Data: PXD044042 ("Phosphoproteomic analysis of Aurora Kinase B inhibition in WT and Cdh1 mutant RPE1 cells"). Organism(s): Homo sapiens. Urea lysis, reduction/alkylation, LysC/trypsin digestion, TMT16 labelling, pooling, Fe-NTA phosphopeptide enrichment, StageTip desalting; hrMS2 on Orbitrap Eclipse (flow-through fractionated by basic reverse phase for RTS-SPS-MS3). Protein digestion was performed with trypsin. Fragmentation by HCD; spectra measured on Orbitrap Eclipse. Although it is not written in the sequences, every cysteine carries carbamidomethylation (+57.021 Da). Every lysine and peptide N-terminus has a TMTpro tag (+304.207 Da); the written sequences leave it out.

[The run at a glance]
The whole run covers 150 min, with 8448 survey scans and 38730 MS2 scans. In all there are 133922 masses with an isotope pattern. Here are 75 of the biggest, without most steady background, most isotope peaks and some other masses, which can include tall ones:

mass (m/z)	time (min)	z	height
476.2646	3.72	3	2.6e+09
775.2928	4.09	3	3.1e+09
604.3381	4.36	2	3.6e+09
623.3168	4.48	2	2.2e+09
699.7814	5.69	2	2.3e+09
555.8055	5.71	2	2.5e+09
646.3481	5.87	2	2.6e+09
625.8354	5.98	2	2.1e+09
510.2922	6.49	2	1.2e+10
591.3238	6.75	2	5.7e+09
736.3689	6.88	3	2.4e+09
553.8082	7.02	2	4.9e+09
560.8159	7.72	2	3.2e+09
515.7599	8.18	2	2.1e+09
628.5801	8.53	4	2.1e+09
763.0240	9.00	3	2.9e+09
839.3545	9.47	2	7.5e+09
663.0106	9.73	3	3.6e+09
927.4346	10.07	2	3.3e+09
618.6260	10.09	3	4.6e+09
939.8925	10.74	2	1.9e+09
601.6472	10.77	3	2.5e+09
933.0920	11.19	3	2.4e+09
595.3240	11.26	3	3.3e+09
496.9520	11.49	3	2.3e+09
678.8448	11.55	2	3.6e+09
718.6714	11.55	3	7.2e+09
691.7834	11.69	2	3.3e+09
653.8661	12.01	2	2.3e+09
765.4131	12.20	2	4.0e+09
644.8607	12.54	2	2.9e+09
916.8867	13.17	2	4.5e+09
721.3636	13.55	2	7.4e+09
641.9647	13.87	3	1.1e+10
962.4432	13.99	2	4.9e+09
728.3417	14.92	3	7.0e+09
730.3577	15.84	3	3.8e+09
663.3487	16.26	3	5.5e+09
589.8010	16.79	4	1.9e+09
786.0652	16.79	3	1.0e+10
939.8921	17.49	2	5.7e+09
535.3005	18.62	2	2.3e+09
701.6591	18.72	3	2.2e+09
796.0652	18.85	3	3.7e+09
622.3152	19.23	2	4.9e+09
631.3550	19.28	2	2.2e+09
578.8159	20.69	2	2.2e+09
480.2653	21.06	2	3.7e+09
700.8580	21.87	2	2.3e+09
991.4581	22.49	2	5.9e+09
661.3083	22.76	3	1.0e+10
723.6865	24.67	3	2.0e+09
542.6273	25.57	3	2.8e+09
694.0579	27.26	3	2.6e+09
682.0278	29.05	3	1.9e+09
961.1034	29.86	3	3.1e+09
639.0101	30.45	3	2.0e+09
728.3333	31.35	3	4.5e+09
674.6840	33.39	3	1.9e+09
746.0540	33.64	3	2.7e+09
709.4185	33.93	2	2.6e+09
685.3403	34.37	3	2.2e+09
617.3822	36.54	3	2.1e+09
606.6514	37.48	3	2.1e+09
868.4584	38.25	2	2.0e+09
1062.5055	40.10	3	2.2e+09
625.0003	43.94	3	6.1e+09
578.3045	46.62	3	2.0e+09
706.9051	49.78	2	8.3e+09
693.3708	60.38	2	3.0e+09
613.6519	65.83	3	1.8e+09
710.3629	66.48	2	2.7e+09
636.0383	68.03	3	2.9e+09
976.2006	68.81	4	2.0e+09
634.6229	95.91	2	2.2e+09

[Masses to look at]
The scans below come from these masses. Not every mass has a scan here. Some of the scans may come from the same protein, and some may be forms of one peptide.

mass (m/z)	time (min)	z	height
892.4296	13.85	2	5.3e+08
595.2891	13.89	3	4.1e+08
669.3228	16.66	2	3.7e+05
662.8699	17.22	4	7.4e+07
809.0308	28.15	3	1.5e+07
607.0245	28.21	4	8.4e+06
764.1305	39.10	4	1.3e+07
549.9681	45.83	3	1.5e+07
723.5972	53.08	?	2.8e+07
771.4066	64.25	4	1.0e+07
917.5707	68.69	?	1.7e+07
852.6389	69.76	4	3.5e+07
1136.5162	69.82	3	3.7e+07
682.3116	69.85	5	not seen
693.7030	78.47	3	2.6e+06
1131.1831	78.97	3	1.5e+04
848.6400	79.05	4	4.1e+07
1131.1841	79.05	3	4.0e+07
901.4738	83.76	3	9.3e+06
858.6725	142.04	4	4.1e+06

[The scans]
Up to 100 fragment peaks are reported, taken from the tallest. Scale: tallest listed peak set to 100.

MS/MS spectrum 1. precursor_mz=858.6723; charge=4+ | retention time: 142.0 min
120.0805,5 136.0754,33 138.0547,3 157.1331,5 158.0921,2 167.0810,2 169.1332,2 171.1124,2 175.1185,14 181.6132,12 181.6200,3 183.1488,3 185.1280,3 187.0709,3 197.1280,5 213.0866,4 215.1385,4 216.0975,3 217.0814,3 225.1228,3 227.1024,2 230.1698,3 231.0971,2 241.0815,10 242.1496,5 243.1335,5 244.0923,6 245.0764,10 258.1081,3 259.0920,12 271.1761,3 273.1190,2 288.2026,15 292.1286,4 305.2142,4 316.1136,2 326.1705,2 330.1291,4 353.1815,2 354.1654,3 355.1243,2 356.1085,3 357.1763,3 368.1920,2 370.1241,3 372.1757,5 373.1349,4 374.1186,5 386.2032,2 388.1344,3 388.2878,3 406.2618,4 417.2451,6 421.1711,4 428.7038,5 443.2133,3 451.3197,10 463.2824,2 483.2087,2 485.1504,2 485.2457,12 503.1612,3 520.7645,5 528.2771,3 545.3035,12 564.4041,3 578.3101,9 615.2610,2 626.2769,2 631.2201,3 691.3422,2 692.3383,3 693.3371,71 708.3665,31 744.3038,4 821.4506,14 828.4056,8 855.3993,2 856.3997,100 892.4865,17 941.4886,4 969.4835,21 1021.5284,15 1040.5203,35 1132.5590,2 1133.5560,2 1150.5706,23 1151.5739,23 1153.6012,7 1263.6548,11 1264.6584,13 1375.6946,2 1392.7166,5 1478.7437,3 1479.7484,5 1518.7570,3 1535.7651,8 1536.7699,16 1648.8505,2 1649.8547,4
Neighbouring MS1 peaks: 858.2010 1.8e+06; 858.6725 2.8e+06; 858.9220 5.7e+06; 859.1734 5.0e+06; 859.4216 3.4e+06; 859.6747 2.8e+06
Explained peaks:
856.3997	b5
693.3371	b4
1040.5203	b7
136.0754	Y immonium
708.3665	y5
1151.5739	y9 13C
1150.5706	y9
969.4835	b6
892.4865	y7
1021.5284	y8
288.2026	y2
175.1185	y1
821.4506	y6
1264.6584	y10 13C
545.3035	y4
259.0920	int EE
1263.6548	y10
245.0764	int DE
241.0815	int EE-H2O
578.3101	b3
828.4056	a5
1535.7651	y13
1153.6012	b8
417.2451	y3
244.0923	int GAD
243.1335	int EL
157.1331	int IA-CO
374.1186	int DEE
1479.7484	y12 13C
242.1496	int QI
372.1757	int EEL
305.2142	tag ion
941.4886	a6
406.2618	b1
373.1349	int GADE
215.1385	int EL-CO
421.1711	int YQE
330.1291	int EEA
292.1286	int YQ
216.0975	int SQ
217.0814	int DE-CO
187.0709	int AD
503.1612	int DEEE
1478.7437	y12
258.1081	int QE
354.1654	int EEL-H2O
370.1241	int EEE-H2O
185.1280	int IA
357.1763	int IGAD
271.1761	y2-NH3
356.1085	int DEE-H2O
528.2771	y4-NH3
225.1228	int EL-H2O
443.2133	int IEEA
388.1344	int EEE
386.2032	int LGSQ
158.0921	y1-NH3
1133.5560	y9-NH3
273.1190	int GSQ
691.3422	y5-NH3
1132.5590	y9-H2O
171.1124	int IG
463.2824	b2
1648.8505	y14
231.0971	int EE-CO
316.1136	int ADE
ID: TGDDYIAIGADEEELGSQIEEAIYQEIR
Probability correct: 99%
Source protein: Transcription elongation factor A protein 1 (TCEA1, P23193)

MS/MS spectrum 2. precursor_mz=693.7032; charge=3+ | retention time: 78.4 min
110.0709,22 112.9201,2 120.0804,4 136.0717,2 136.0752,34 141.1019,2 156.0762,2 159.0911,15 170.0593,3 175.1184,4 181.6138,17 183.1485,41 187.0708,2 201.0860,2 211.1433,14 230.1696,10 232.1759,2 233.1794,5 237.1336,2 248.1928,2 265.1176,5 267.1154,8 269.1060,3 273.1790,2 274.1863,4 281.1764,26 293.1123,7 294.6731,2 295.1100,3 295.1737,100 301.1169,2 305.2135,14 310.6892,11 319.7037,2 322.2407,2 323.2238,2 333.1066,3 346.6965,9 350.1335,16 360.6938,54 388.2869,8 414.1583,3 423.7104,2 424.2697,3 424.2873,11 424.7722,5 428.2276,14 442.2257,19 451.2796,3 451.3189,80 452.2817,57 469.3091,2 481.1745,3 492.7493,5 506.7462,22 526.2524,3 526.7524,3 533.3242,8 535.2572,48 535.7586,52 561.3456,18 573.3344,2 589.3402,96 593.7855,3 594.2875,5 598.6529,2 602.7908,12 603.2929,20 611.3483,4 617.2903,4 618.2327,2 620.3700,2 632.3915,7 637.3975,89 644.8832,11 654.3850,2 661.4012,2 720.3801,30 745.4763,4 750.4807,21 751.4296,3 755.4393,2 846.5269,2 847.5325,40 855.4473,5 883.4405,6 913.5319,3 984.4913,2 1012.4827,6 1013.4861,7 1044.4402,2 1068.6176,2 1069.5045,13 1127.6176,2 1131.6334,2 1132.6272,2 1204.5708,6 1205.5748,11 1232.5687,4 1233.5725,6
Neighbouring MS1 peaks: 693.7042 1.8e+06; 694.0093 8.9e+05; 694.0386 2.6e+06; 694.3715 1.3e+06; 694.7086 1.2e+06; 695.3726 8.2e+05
Explained peaks:
295.1737	b2++
589.3402	b2
637.3975	y2
451.3189	y1
452.2817	b1
360.6938	b3++
535.7586	b6++ 13C
535.2572	b6++
183.1485	int PL-CO
847.5325	y4
136.0752	Y immonium
720.3801	b3
110.0709	H immonium
506.7462	b5++
750.4807	y3
442.2257	b4++
561.3456	a2
350.1335	int YEG
159.0911	W immonium
211.1433	int PL
305.2135	tag ion
1069.5045	b6
310.6892	y2-NH3++
424.2873	a1
267.1154	int MY-CO
293.1123	int YE
1013.4861	b5 13C
883.4405	b4
1233.5725	b7 13C
1012.4827	b5
1204.5708	a7
855.4473	a4
265.1176	int YE-CO
1232.5687	b7
120.0804	F immonium
526.7524	b6-H2O++ 13C
424.2697	y4++
295.1100	int MY
481.1745	int MYEG
269.1060	int HM
526.2524	b6-H2O++
620.3700	y2-NH3
187.0708	int EG
984.4913	a5
ID: FHMYEGYPLWK
Probability correct: 99%
Source protein: Purine nucleoside phosphorylase (PNP, P00491)

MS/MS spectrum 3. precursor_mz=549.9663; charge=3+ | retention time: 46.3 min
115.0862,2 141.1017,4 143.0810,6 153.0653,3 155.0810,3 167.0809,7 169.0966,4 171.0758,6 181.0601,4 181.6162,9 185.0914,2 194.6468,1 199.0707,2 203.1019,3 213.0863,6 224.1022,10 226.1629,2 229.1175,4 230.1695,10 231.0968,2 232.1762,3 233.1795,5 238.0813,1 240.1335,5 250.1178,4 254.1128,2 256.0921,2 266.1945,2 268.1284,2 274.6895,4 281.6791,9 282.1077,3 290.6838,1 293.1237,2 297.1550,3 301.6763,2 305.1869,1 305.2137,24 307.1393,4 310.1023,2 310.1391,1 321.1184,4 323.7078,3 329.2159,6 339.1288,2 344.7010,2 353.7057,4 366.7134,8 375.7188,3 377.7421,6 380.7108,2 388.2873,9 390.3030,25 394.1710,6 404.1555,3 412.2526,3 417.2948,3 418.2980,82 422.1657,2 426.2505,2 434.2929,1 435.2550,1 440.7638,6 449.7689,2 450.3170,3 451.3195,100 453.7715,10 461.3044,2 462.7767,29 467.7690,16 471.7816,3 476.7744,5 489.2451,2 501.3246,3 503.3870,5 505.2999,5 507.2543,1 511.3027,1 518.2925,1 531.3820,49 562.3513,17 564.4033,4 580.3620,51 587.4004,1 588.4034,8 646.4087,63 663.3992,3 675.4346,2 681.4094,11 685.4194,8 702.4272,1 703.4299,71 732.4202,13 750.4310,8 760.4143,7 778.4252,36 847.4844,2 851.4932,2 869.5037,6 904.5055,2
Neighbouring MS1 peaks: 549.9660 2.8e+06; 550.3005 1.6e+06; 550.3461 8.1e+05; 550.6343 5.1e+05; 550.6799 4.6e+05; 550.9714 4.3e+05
Explained peaks:
451.3195	y1
418.2980	b1
703.4299	b4
646.4087	b3
580.3620	y2
531.3820	b2
390.3030	a1
305.2137	tag ion
562.3513	y2-H2O
681.4094	y3
281.6791	y2-H2O++
750.4310	y4-H3PO4
685.4194	b4-H2O
869.5037	b6-H3PO4
213.0863	int TE-H2O
503.3870	a2
229.1175	int LD
375.7188	y4-H3PO4++
203.1019	int TE-CO
663.3992	y3-H2O
155.0810	int GP
847.4844	y5-H3PO4
675.4346	a4
226.1629	y1++
904.5055	y6-H3PO4
231.0968	int TE
290.6838	y2++
434.2929	y1-NH3
ID: LLDGPS[Phospho]TEK
Probability correct: 98%
Source protein: Transcription elongation factor A protein 1 (TCEA1, P23193)

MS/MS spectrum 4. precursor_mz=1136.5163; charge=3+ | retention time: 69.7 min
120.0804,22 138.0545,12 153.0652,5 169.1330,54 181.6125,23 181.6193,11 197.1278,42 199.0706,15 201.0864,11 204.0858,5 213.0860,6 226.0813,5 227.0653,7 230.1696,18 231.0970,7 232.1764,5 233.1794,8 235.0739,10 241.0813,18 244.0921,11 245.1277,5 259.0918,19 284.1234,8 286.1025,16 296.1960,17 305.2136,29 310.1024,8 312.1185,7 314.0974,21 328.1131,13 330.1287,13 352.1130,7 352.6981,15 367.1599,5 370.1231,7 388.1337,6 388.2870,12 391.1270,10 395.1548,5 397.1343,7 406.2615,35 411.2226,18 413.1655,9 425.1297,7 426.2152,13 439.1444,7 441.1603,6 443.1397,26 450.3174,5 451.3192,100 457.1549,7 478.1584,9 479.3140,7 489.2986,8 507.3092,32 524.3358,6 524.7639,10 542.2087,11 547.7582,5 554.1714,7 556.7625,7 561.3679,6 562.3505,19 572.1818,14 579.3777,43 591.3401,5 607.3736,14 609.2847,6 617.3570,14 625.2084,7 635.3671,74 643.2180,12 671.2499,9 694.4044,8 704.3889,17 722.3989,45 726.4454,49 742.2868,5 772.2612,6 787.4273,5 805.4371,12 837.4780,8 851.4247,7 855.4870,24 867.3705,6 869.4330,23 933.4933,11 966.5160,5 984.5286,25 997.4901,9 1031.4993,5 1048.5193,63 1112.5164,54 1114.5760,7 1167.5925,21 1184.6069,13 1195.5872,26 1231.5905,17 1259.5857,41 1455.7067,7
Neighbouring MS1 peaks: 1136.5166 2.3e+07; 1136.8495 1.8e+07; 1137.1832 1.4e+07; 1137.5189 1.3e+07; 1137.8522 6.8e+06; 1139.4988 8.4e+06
Explained peaks:
451.3192	y1
635.3671	b3
1048.5193	b7-CH4SO
169.1330	int PV-CO
1112.5164	b7
726.4454	y3
722.3989	b4
579.3777	y2
197.1278	int PV
1259.5857	b8
406.2615	b1
507.3092	b2
305.2136	tag ion
1195.5872	b8-CH4SO
984.5286	y5
855.4870	y4
869.4330	b5
120.0804	F immonium
1167.5925	y7-NH3
259.0918	int EE
562.3505	y2-NH3
411.2226	int PVVD
241.0813	int EE-H2O
704.3889	b4-H2O
296.1960	int PVV
1231.5905	a8
617.3570	b3-H2O
607.3736	a3
1184.6069	y7
330.1287	int EEA
805.4371	b5-CH4SO
244.0921	int QD
933.4933	b6-CH4SO
201.0864	int EA
391.1270	int M[Oxidation]QD
235.0739	int SM[Oxidation]
478.1584	int SM[Oxidation]QD
997.4901	b6
694.4044	a4
489.2986	b2-H2O
837.4780	y4-H2O
370.1231	int EEE-H2O
479.3140	a2
312.1185	int EEA-H2O
231.0970	int EE-CO
851.4247	b5-H2O
1455.7067	b10
561.3679	y2-H2O
388.1337	int EEE
245.1277	int FP
966.5160	y5-H2O
ID: TTQSM[Oxidation]QDFPVVDS[Phospho]EEEAEEEFQK
Probability correct: 99%
Source protein: Tuftelin-interacting protein 11 (TFIP11, Q9UBB9)

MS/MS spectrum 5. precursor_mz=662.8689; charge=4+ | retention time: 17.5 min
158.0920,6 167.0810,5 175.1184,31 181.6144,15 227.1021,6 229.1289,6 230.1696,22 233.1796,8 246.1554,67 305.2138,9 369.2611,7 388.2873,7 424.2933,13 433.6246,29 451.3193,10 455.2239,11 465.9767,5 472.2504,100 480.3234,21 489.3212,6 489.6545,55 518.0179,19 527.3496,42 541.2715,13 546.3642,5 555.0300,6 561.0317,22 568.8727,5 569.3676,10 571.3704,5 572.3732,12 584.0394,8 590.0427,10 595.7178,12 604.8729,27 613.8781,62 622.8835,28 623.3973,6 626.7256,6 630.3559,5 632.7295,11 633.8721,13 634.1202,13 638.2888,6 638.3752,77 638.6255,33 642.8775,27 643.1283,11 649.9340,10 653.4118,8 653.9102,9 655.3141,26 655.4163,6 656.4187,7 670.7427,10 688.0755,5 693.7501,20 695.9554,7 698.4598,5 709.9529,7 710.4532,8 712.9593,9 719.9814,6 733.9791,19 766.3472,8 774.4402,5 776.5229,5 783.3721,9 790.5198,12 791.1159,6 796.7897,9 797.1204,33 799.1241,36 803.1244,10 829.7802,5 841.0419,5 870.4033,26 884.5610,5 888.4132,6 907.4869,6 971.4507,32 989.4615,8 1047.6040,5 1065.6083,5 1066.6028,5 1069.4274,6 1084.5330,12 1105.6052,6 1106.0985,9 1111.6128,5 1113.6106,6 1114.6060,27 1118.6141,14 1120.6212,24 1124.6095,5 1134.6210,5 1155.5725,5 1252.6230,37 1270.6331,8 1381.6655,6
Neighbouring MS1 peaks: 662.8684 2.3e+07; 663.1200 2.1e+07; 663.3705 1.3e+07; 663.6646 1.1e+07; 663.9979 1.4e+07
Explained peaks:
472.2504	y4
638.3752	precursor-H3PO4++++
246.1554	y2
489.6545	b5+++
527.3496	b6+++
1252.6230	y12-H3PO4
638.6255	precursor-H3PO4++++ 13C
971.4507	y9-H3PO4
175.1184	y1
433.6246	b3+++
655.3141	y6-H3PO4
870.4033	y8-H3PO4
561.0317	b7+++
733.9791	b5++
541.2715	y5-H3PO4
1084.5330	y10-H3PO4
790.5198	b6++
455.2239	y4-NH3
632.7295	b9+++
670.7427	b10+++
649.9340	b3++
590.0427	b8+++
305.2138	tag ion
783.3721	y7-H3PO4
369.2611	b1++
229.1289	y2-NH3
227.1021	int EP
1069.4274	y9
158.0920	y1-NH3
907.4869	y14-H3PO4++
1381.6655	y13-H3PO4
841.0419	b7++
465.9767	b4+++
884.5610	b8++
1155.5725	y11-H3PO4
698.4598	b4++
ID: KKEPAITSQNS[Phospho]PEAR
Probability correct: 99%
Source protein: Transcription elongation factor A protein 1 (TCEA1, P23193)

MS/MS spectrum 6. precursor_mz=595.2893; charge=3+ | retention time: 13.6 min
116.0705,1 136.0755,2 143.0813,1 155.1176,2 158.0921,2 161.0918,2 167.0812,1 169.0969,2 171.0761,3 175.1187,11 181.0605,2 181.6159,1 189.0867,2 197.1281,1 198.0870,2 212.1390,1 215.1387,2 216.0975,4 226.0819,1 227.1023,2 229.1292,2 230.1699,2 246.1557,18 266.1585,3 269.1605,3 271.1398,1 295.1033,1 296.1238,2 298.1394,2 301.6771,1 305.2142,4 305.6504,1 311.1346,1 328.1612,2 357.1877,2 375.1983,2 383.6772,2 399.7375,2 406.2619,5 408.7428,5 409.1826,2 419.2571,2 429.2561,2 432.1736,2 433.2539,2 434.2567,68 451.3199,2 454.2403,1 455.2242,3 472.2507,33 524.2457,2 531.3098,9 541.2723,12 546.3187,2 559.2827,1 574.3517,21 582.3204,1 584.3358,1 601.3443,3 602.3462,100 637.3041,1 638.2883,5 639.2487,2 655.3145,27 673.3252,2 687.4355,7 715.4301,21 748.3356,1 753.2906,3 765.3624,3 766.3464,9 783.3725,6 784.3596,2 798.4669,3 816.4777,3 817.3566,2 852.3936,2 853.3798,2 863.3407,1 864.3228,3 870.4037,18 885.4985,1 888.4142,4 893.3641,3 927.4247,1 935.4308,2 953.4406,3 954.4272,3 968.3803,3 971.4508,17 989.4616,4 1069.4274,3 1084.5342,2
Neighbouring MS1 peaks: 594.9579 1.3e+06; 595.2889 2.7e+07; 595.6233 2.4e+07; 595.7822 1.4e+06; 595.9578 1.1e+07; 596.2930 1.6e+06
Against scan 5, this peptide measures about 864.60 Da lighter. Shared peaks include scan 5's y1, y2, y4 and y9.
Explained peaks:
602.3462	b3
434.2567	b1
472.2507	y4
655.3145	y6-H3PO4
574.3517	a3
715.4301	b4
870.4037	y8-H3PO4
246.1557	y2
971.4508	y9-H3PO4
541.2723	y5-H3PO4
175.1187	y1
531.3098	b2
687.4355	a4
783.3725	y7-H3PO4
406.2619	a1
216.0975	int SQ
305.2142	tag ion
455.2242	y4-NH3
968.3803	y8
864.3228	y7-NH3
753.2906	y6
171.0761	int TS-H2O
1069.4274	y9
798.4669	b5-H2O
816.4777	b5
161.0918	int TS-CO
158.0921	y1-NH3
375.1983	y3
227.1023	int PE
215.1387	int IT
357.1877	y3-H2O
169.0969	int PA
189.0867	int TS
1084.5342	y10-H3PO4
198.0870	int SQ-H2O
328.1612	y6-H3PO4++
229.1292	y2-NH3
639.2487	y5
298.1394	int PEA
432.1736	y7-H2O++
197.1281	int IT-H2O
584.3358	b3-H2O
454.2403	y4-H2O
863.3407	y7-H2O
271.1398	y5-H3PO4++
885.4985	b6-H2O
ID: EPAITSQNS[Phospho]PEAR
Probability correct: 99%
Source protein: Transcription elongation factor A protein 1 (TCEA1, P23193)

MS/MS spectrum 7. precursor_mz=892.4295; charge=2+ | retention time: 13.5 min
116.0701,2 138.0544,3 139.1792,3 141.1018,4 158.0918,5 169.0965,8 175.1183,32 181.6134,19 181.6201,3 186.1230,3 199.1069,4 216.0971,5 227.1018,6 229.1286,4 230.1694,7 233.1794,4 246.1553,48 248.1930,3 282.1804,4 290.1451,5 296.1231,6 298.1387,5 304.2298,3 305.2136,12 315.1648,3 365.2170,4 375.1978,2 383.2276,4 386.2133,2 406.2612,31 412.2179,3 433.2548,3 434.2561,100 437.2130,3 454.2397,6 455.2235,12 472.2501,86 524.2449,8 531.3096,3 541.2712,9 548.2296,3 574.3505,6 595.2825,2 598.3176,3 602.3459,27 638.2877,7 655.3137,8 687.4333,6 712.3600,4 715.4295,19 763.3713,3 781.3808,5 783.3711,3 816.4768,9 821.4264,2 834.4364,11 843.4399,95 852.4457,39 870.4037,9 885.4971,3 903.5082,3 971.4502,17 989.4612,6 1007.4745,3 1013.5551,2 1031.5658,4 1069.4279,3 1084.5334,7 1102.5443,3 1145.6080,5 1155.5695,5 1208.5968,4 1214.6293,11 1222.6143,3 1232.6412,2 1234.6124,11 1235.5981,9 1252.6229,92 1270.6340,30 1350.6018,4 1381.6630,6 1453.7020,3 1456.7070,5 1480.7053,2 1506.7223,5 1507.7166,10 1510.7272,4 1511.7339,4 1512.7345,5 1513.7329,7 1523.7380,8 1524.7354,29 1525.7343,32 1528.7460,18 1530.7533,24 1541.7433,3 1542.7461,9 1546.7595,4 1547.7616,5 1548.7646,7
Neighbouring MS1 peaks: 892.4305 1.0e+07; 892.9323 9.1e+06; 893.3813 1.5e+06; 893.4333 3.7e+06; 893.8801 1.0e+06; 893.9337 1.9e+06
The same neutral mass as scan 6, at another charge and at about the same time. Recurring here: that scan's b3, b4, b5, y1, y2, y3, y4 and y9.
Explained peaks:
434.2561	b1
843.4399	precursor-H3PO4++
1252.6229	y12-H3PO4
472.2501	y4
246.1553	y2
175.1183	y1
406.2612	a1
602.3459	b3
715.4295	b4
971.4502	y9-H3PO4
455.2235	y4-NH3
305.2136	tag ion
1214.6293	b9-H3PO4
541.2712	y5-H3PO4
816.4768	b5
870.4037	y8-H3PO4
169.0965	int PA
655.3137	y6-H3PO4
1084.5334	y10-H3PO4
687.4333	a4
574.3505	a3
227.1018	int PE
454.2397	y4-H2O
298.1387	int PEA
1145.6080	b8
1155.5695	y11-H3PO4
216.0971	int SQ
158.0918	y1-NH3
1031.5658	b7
282.1804	int PAI
229.1286	y2-NH3
1350.6018	y12
141.1018	int PA-CO
199.1069	int PE-CO
383.2276	int PAIT
783.3711	y7-H3PO4
903.5082	b6
531.3096	b2
885.4971	b6-H2O
598.3176	int PAITSQ
1069.4279	y9
1013.5551	b7-H2O
375.1978	y3
ID: EPAITSQNS[Phospho]PEAR
Probability correct: 99%
Source protein: Transcription elongation factor A protein 1 (TCEA1, P23193)

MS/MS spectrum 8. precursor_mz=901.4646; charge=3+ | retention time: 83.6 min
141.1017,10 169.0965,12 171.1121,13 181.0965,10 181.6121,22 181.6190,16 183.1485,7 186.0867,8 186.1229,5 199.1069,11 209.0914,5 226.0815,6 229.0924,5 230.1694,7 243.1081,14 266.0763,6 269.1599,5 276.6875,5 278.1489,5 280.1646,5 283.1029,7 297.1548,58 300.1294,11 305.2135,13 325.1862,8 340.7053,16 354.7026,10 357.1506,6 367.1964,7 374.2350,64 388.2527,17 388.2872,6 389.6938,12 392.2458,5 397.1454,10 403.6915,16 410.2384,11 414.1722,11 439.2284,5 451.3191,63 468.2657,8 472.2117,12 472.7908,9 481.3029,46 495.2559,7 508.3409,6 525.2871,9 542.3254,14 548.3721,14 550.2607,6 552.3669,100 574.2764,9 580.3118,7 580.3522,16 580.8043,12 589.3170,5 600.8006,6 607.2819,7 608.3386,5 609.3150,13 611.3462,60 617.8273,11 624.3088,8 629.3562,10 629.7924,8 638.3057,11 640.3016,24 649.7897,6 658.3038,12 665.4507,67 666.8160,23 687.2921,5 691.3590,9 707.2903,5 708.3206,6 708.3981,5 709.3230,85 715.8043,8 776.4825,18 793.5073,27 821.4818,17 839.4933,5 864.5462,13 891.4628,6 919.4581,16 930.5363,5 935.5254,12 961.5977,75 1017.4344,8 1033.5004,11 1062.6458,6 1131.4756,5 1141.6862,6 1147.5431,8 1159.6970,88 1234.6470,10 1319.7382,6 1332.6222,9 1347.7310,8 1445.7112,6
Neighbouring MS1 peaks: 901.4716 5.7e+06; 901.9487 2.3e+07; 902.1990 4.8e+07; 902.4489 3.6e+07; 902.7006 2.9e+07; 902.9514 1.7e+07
Explained peaks:
552.3669	y2
1159.6970	y8
709.3230	b4-H3PO4
961.5977	y6
665.4507	y3
451.3191	y1
297.1548	int PAQ
481.3029	y6++
793.5073	y4
640.3016	b3
776.4825	y4-NH3
388.2527	y4-H2O++
580.3522	y8++
919.4581	b6-H3PO4
243.1081	int NQ
542.3254	b3-H3PO4
864.5462	y5
305.2135	tag ion
171.1121	int GI
472.2117	b1
169.0965	int PA
300.1294	int NQG
199.1069	int PT
410.2384	int PAQL
1033.5004	b7-H3PO4
414.1722	int NNQG
181.0965	int PT-H2O
141.1017	int PA-CO
472.7908	y6-NH3++
1332.6222	b10-H3PO4
624.3088	int PLNNQG
325.1862	int PLN
1147.5431	b8-H3PO4
1017.4344	b6
186.0867	int QG
367.1964	int PTPA
495.2559	int PTPAQ
1445.7112	b11-H3PO4
1062.6458	y7
357.1506	int NNQ
1141.6862	y8-H2O
439.2284	int PLNN
229.0924	int NN
276.6875	y2++
1131.4756	b7
608.3386	int PTPAQL
ID: S[Phospho]PAS[Phospho]PLNNQGIPTPAQLTK
Probability correct: 99%
Source protein: BTB/POZ domain-containing protein KCTD1 (KCTD1, Q719H9)

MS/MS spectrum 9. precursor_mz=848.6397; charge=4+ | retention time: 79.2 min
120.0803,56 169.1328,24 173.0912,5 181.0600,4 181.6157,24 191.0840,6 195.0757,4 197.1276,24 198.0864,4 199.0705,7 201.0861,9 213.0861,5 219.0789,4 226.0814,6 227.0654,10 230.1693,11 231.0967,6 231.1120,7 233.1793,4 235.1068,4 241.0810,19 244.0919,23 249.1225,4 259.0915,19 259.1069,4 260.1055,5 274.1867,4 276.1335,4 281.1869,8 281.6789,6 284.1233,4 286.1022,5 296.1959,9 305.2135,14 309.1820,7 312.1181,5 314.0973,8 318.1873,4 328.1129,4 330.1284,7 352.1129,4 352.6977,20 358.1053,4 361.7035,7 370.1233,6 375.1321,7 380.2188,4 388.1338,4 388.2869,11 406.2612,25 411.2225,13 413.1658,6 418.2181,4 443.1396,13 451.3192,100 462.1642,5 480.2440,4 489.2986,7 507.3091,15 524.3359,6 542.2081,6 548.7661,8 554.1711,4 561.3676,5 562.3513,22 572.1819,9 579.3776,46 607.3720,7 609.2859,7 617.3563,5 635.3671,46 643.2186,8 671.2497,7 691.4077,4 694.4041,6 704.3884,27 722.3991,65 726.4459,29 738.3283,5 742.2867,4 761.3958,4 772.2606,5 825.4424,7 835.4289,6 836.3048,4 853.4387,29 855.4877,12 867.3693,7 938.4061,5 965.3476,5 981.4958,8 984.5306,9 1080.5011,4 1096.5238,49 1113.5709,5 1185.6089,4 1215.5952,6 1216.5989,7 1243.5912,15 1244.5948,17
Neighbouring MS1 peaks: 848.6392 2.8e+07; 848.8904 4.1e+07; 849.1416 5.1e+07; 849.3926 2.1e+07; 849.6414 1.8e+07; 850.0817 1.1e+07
Against scan 4, this peptide measures about 16.00 Da lighter. Shared peaks include scan 4's b2, b3, b4, y1, y2, y3, y4 and y5. Shifted by that mass: that scan's b5 to 853.4387, b6 to 981.4958, b7 to 1096.5238, b8 to 1243.5912.
Explained peaks:
451.3192	y1
722.3991	b4
120.0803	F immonium
1096.5238	b7
579.3776	y2
635.3671	b3
726.4459	y3
853.4387	b5
704.3884	b4-H2O
406.2612	b1
169.1328	int PV-CO
197.1276	int PV
244.0919	int QD
562.3513	y2-NH3
259.0915	int EE
241.0810	int EE-H2O
1244.5948	b8 13C
1243.5912	b8
507.3091	b2
305.2135	tag ion
411.2225	int PVVD
855.4877	y4
296.1959	int PVV
201.0861	int EA
984.5306	y5
981.4958	b6
375.1321	int MQD
825.4424	a5
1216.5989	a8 13C
330.1284	int EEA
489.2986	b2-H2O
607.3720	a3
694.4041	a4
191.0840	int SM-CO
281.6789	y2-NH3++
1215.5952	a8
231.0967	int EE-CO
835.4289	b5-H2O
370.1233	int EEE-H2O
312.1181	int EEA-H2O
462.1642	int SMQD
617.3563	b3-H2O
1113.5709	y6
173.0912	int EA-CO
260.1055	int MQ
561.3676	y2-H2O
276.1335	int FQ
219.0789	int SM
388.1338	int EEE
ID: TTQSMQDFPVVDS[Phospho]EEEAEEEFQK
Probability correct: 99%
Source protein: Tuftelin-interacting protein 11 (TFIP11, Q9UBB9)

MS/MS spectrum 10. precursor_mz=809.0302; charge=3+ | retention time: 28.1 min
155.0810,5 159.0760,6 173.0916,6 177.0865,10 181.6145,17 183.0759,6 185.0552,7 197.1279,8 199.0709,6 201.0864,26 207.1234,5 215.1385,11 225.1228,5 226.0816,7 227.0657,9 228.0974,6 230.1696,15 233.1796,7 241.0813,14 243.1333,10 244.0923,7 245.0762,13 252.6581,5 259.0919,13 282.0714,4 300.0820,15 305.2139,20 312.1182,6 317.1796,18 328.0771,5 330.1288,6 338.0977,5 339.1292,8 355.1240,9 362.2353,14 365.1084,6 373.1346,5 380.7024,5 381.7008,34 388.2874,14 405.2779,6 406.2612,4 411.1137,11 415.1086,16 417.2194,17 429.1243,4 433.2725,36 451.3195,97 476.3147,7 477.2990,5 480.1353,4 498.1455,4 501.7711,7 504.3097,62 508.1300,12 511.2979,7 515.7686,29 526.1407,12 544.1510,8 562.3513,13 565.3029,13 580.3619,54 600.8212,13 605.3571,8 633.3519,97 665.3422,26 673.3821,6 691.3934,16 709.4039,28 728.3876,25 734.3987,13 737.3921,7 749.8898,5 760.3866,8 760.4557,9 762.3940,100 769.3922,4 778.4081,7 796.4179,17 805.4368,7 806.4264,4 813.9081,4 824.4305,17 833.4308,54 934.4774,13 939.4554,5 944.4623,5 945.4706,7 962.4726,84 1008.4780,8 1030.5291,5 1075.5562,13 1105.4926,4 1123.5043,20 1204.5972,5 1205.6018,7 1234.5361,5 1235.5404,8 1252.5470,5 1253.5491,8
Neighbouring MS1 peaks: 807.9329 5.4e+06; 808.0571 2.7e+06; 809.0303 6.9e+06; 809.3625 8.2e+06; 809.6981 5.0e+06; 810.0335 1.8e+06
Explained peaks:
762.3940	b5
451.3195	y1
633.3519	b4
962.4726	b7
504.3097	b3
833.4308	b6
580.3619	y2
433.2725	b2
709.4039	y3
201.0864	int AE
305.2139	tag ion
1123.5043	y7-H3PO4
824.4305	y4
691.3934	y3-H2O
241.0813	int EE-H2O
362.2353	b1
1075.5562	b8
245.0762	int ED
934.4774	a7
734.3987	a5
259.0919	int EE
562.3513	y2-H2O
215.1385	int EL-CO
243.1333	int EL
227.0657	int ED-H2O
605.3571	a4
1008.4780	y6-H3PO4
1253.5491	y8-H3PO4 13C
805.4368	a6
476.3147	a3
1205.6018	b9 13C
312.1182	int AEE-H2O
173.0916	int AE-CO
405.2779	a2
330.1288	int AEE
183.0759	int AE-H2O
1204.5972	b9
939.4554	y5
1252.5470	y8-H3PO4
225.1228	int EL-H2O
944.4623	b7-H2O
806.4264	y4-H2O
ID: GAAEEAELEDS[Phospho]DDEEK
Probability correct: 99%
Source protein: Tuftelin-interacting protein 11 (TFIP11, Q9UBB9)

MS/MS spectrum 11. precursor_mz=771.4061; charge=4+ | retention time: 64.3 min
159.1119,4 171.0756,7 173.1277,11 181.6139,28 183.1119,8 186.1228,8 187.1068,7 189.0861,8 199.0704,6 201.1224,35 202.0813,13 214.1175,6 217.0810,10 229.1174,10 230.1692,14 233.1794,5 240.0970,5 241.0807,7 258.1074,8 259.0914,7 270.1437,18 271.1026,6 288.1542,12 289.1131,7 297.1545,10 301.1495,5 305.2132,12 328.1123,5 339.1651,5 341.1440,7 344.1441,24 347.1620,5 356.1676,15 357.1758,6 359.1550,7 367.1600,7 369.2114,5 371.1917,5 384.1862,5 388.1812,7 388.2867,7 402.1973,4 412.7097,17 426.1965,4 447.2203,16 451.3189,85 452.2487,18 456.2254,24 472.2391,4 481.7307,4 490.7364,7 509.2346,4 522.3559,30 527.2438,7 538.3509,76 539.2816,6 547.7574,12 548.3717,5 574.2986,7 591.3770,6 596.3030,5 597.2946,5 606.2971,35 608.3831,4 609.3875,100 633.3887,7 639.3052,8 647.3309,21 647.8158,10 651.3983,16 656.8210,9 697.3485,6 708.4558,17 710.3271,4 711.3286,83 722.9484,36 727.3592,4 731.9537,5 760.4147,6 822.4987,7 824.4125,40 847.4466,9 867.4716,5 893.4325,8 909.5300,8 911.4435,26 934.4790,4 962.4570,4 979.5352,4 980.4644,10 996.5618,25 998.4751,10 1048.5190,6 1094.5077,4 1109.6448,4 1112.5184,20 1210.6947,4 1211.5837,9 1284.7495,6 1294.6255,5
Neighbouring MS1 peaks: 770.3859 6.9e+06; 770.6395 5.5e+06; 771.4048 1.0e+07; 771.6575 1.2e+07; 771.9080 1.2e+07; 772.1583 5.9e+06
Explained peaks:
609.3875	y3
451.3189	y1
711.3286	b4
538.3509	y2
824.4125	b5
201.1224	int LS
911.4435	b6
996.5618	y7
647.3309	b4-CH4SO
1112.5184	b8
270.1437	int LSS-H2O
452.2487	b1
708.4558	y4
202.0813	int SN
288.1542	int LSS
305.2132	tag ion
173.1277	int LS-CO
229.1174	int DL
998.4751	b7
980.4644	b7-H2O
1211.5837	b9
847.4466	b6-CH4SO
186.1228	int NV-CO
183.1119	int LS-H2O
909.5300	y6
893.4325	b6-H2O
189.0861	int TS
822.4987	y5
187.1068	int VS
289.1131	int SSN
388.1812	int SSNV
171.0756	int TS-H2O
271.1026	int SSN-H2O
214.1175	int NV
539.2816	b2
760.4147	b5-CH4SO
591.3770	y3-H2O
1048.5190	b8-CH4SO
301.1495	int SNV
1294.6255	b10-H2O
596.3030	b3
159.1119	int VS-CO
402.1973	int LSSN
1210.6947	y9
934.4790	b7-CH4SO
979.5352	y7-NH3
1109.6448	y8
1094.5077	b8-H2O
ID: M[Oxidation]SGDLSSNVTVSVTSSTISSNVASK
Probability correct: 99%
Source protein: Keratin, type II cytoskeletal 2 epidermal (KRT2, P35908) (or a close relative), a common contaminant

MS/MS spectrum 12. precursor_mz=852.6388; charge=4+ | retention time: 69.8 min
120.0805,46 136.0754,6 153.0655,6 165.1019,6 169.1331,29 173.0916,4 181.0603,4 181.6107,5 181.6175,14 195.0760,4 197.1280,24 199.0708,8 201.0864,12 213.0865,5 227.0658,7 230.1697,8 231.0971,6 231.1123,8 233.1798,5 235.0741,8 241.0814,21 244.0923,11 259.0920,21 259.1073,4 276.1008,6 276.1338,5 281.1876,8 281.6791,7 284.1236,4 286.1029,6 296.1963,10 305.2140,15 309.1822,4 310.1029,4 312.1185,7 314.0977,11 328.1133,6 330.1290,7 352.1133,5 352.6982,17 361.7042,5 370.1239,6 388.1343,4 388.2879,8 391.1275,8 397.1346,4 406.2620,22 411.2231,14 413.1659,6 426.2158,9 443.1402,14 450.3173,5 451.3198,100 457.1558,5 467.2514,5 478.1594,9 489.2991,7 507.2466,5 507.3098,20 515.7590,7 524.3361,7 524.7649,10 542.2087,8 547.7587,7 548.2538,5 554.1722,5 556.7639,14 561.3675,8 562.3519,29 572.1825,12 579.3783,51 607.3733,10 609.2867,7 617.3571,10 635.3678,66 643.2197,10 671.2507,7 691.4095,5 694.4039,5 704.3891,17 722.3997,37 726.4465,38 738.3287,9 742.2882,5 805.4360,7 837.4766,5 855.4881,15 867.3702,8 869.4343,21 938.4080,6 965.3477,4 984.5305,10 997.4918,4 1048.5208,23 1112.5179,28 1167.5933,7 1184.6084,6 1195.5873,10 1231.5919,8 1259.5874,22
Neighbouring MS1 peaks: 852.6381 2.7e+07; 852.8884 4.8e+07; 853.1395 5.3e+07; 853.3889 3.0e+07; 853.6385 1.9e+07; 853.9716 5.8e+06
Same neutral mass as scan 4, at another charge and at about the same time. The peaks in common include scan 4's b7, b8, y1, y2, y3, y4, y5 and y7.
Explained peaks:
451.3198	y1
635.3678	b3
579.3783	y2
120.0805	F immonium
726.4465	y3
722.3997	b4
169.1331	int PV-CO
562.3519	y2-NH3
1112.5179	b7
197.1280	int PV
1048.5208	b7-CH4SO
406.2620	b1
1259.5874	b8
259.0920	int EE
241.0814	int EE-H2O
869.4343	b5
507.3098	b2
704.3891	b4-H2O
855.4881	y4
305.2140	tag ion
411.2231	int PVVD
201.0864	int EA
244.0923	int QD
984.5305	y5
296.1963	int PVV
607.3733	a3
1195.5873	b8-CH4SO
617.3571	b3-H2O
478.1594	int SM[Oxidation]QD
1231.5919	a8
561.3675	y2-H2O
391.1275	int M[Oxidation]QD
235.0741	int SM[Oxidation]
281.6791	y2-NH3++
489.2991	b2-H2O
330.1290	int EEA
1167.5933	y7-NH3
312.1185	int EEA-H2O
805.4360	b5-CH4SO
231.0971	int EE-CO
370.1239	int EEE-H2O
276.1008	int M[Oxidation]Q
1184.6084	y7
276.1338	int FQ
694.4039	a4
837.4766	y4-H2O
173.0916	int EA-CO
388.1343	int EEE
997.4918	b6
ID: TTQSM[Oxidation]QDFPVVDS[Phospho]EEEAEEEFQK
Probability correct: 99%
Source protein: Tuftelin-interacting protein 11 (TFIP11, Q9UBB9)

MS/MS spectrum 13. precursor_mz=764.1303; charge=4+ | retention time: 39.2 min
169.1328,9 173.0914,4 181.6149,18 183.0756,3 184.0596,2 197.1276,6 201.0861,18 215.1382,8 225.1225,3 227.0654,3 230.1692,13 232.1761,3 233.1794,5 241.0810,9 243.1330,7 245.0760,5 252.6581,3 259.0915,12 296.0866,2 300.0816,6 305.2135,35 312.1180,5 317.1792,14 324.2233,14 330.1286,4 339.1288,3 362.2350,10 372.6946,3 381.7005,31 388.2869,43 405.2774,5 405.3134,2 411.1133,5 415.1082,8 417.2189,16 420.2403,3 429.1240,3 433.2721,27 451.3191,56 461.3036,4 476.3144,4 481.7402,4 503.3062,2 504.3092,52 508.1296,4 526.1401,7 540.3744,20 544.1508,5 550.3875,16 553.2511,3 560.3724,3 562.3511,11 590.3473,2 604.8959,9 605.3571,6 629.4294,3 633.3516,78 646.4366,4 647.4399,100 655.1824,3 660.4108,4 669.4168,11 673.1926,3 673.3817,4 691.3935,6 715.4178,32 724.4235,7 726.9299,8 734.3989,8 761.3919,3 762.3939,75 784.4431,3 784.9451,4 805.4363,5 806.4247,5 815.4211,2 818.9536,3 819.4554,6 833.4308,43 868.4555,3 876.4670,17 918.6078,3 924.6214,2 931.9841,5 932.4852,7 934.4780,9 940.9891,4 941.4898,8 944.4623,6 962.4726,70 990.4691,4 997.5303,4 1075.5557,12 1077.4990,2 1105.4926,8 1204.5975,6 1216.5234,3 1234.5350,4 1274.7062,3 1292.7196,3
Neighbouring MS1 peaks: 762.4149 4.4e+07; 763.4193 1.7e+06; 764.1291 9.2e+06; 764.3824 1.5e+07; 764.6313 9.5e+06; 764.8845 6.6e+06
Relative to scan 10, this peptide measures about 628.42 Da heavier. Recurring here: that scan's b3, b4, b5, b6, b7, b8, b9 and y1.
Explained peaks:
647.4399	y3
633.3516	b4
762.3939	b5
962.4726	b7
451.3191	y1
504.3092	b3
833.4308	b6
305.2135	tag ion
433.2721	b2
540.3744	y4++
201.0861	int AE
876.4670	y10-H3PO4++
550.3875	y2
324.2233	y3++
1075.5557	b8
259.0915	int EE
562.3511	int EK
669.4168	y6++
362.2350	b1
241.0810	int EE-H2O
934.4780	a7
169.1328	int PV-CO
604.8959	y5++
726.9299	y7++
734.3989	a5
215.1382	int EL-CO
941.4898	y11-H3PO4++ 13C
243.1330	int EL
691.3935	int EEK
1204.5975	b9
944.4623	b7-H2O
197.1276	int PV
605.3571	a4
312.1180	int AEE-H2O
245.0760	int ED
806.4247	int DEEK
805.4363	a6
405.2774	a2
940.9891	y11-H3PO4++
660.4108	y6-H2O++
476.3144	a3
173.0914	int AE-CO
330.1286	int AEE
997.5303	y12-H3PO4++
673.3817	int EEK-H2O
784.9451	y8++ 13C
227.0654	int ED-H2O
629.4294	y3-H2O
784.4431	y8++
225.1225	int EL-H2O
818.9536	y9-H3PO4++
183.0756	int AE-H2O
815.4211	b6-H2O
ID: GAAEEAELEDS[Phospho]DDEEKPVK
Probability correct: 99%
Source protein: Tuftelin-interacting protein 11 (TFIP11, Q9UBB9)

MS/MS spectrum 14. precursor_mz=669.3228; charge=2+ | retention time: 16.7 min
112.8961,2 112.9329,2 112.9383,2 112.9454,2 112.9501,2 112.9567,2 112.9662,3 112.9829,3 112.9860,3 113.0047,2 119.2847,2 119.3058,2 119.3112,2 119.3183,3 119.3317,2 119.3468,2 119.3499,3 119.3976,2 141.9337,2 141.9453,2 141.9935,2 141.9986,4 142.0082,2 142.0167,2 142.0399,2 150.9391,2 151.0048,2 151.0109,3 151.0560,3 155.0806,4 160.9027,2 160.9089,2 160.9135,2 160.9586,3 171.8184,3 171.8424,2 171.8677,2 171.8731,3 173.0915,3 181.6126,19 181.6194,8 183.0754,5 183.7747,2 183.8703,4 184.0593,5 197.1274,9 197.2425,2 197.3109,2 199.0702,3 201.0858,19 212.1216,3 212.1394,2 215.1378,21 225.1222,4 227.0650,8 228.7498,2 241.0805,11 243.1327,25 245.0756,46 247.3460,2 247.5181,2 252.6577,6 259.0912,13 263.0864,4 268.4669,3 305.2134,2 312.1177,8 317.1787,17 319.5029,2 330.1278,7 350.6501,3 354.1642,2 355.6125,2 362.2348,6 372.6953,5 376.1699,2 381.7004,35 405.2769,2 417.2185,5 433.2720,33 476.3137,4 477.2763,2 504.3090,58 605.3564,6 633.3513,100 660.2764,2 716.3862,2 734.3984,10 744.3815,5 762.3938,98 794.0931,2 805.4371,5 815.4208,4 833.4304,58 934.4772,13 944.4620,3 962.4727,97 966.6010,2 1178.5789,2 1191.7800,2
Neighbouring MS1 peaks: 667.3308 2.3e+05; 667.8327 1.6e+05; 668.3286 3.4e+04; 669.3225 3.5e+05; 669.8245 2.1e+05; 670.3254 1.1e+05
Against scan 10, this peptide measures about 1087.44 Da lighter. Shared peaks include scan 10's b1, b2, b3, b4, b5, b6 and b7.
Explained peaks:
633.3513	b4
762.3938	b5
962.4727	b7
504.3090	b3
833.4304	b6
245.0756	y2-H2O
433.2720	b2
243.1327	int EL
215.1378	int EL-CO
201.0858	int AE
934.4772	a7
259.0912	int EE
241.0805	int EE-H2O
734.3984	a5
312.1177	int AEE-H2O
330.1278	int AEE
362.2348	b1
605.3564	a4
805.4371	a6
183.0754	int AE-H2O
744.3815	b5-H2O
815.4208	b6-H2O
476.3137	a3
263.0864	y2
225.1222	int EL-H2O
944.4620	b7-H2O
173.0915	int AE-CO
405.2769	a2
376.1699	y3
305.2134	tag ion
ID: GAAEEAELED
Probability correct: 99%
Source protein: Tuftelin-interacting protein 11 (TFIP11, Q9UBB9)

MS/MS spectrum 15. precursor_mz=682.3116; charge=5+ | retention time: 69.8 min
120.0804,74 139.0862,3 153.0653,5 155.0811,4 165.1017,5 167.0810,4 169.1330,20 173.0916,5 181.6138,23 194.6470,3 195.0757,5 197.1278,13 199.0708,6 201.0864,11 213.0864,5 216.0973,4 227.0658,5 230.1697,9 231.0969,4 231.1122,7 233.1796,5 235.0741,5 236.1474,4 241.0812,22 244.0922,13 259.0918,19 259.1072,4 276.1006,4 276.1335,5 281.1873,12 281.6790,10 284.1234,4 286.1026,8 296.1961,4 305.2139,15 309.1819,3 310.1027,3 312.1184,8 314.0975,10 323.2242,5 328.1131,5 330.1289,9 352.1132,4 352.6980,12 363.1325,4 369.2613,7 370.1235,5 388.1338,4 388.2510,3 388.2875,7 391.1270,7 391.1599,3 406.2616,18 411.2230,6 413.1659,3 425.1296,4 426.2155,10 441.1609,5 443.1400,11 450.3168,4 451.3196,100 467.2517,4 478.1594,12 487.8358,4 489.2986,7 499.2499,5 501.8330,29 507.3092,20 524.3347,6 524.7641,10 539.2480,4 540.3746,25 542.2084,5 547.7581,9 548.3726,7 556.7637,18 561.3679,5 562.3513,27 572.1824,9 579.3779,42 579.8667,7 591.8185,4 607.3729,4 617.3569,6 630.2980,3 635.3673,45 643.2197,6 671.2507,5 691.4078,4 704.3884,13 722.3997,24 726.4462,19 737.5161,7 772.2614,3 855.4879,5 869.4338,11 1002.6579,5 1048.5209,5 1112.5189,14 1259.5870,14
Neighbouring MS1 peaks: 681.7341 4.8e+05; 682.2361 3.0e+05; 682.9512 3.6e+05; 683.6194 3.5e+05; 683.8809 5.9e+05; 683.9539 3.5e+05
Same neutral mass as scan 12, at another charge and at about the same time. Shared peaks include that scan's b4, b5, b7, b8, y1, y2, y3 and y4.
Explained peaks:
451.3196	y1
120.0804	F immonium
635.3673	b3
579.3779	y2
562.3513	y2-NH3
722.3997	b4
241.0812	int EE-H2O
169.1330	int PV-CO
507.3092	b2
259.0918	int EE
726.4462	y3
406.2616	b1
305.2139	tag ion
1112.5189	b7
1259.5870	b8
704.3884	b4-H2O
197.1278	int PV
244.0922	int QD
478.1594	int SM[Oxidation]QD
201.0864	int EA
869.4338	b5
281.6790	y2-NH3++
330.1289	int EEA
312.1184	int EEA-H2O
489.2986	b2-H2O
391.1270	int M[Oxidation]QD
411.2230	int PVVD
617.3569	b3-H2O
1048.5209	b7-CH4SO
855.4879	y4
235.0741	int SM[Oxidation]
370.1235	int EEE-H2O
561.3679	y2-H2O
173.0916	int EA-CO
276.1335	int FQ
607.3729	a3
296.1961	int PVV
276.1006	int M[Oxidation]Q
363.1325	int QSM[Oxidation]
216.0973	int QS
231.0969	int EE-CO
388.1338	int EEE
391.1599	int QDF
ID: TTQSM[Oxidation]QDFPVVDS[Phospho]EEEAEEEFQK
Probability correct: 99%
Source protein: Tuftelin-interacting protein 11 (TFIP11, Q9UBB9)

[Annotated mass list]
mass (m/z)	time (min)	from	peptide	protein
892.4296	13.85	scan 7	EPAITSQNS[Phospho]PEAR	TCEA1
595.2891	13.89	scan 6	EPAITSQNS[Phospho]PEAR	TCEA1
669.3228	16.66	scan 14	GAAEEAELED	TFIP11
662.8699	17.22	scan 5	KKEPAITSQNS[Phospho]PEAR	TCEA1
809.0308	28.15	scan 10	GAAEEAELEDS[Phospho]DDEEK	TFIP11
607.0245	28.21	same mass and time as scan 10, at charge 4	GAAEEAELEDS[Phospho]DDEEK	TFIP11
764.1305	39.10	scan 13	GAAEEAELEDS[Phospho]DDEEKPVK	TFIP11
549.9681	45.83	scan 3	LLDGPS[Phospho]TEK	TCEA1
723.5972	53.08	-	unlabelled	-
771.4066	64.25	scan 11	M[Oxidation]SGDLSSNVTVSVTSSTISSNVASK	KRT2 (or a close relative), a contaminant
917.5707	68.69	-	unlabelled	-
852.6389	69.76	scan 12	TTQSM[Oxidation]QDFPVVDS[Phospho]EEEAEEEFQK	TFIP11
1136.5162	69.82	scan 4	TTQSM[Oxidation]QDFPVVDS[Phospho]EEEAEEEFQK	TFIP11
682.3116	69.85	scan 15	TTQSM[Oxidation]QDFPVVDS[Phospho]EEEAEEEFQK	TFIP11
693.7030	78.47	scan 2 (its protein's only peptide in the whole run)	FHMYEGYPLWK	PNP (rests on one peptide)
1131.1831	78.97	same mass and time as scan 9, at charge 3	TTQSMQDFPVVDS[Phospho]EEEAEEEFQK	TFIP11
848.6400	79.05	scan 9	TTQSMQDFPVVDS[Phospho]EEEAEEEFQK	TFIP11
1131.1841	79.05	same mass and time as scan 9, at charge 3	TTQSMQDFPVVDS[Phospho]EEEAEEEFQK	TFIP11
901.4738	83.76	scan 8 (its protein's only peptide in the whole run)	S[Phospho]PAS[Phospho]PLNNQGIPTPAQLTK	KCTD1 (rests on one peptide)
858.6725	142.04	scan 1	TGDDYIAIGADEEELGSQIEEAIYQEIR	TCEA1

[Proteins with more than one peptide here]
- Scans 1, 3, 5, 6 and 7: 4 peptides of Transcription elongation factor A protein 1 (TCEA1, P23193). These scans cover residues 76-84, 90-104 and 154-181 of its 301 residues.
- Scans 4, 9, 10, 12, 13, 14 and 15: 4 peptides of Tuftelin-interacting protein 11 (TFIP11, Q9UBB9). These scans cover residues 88-106 and 198-220 of its 837 residues.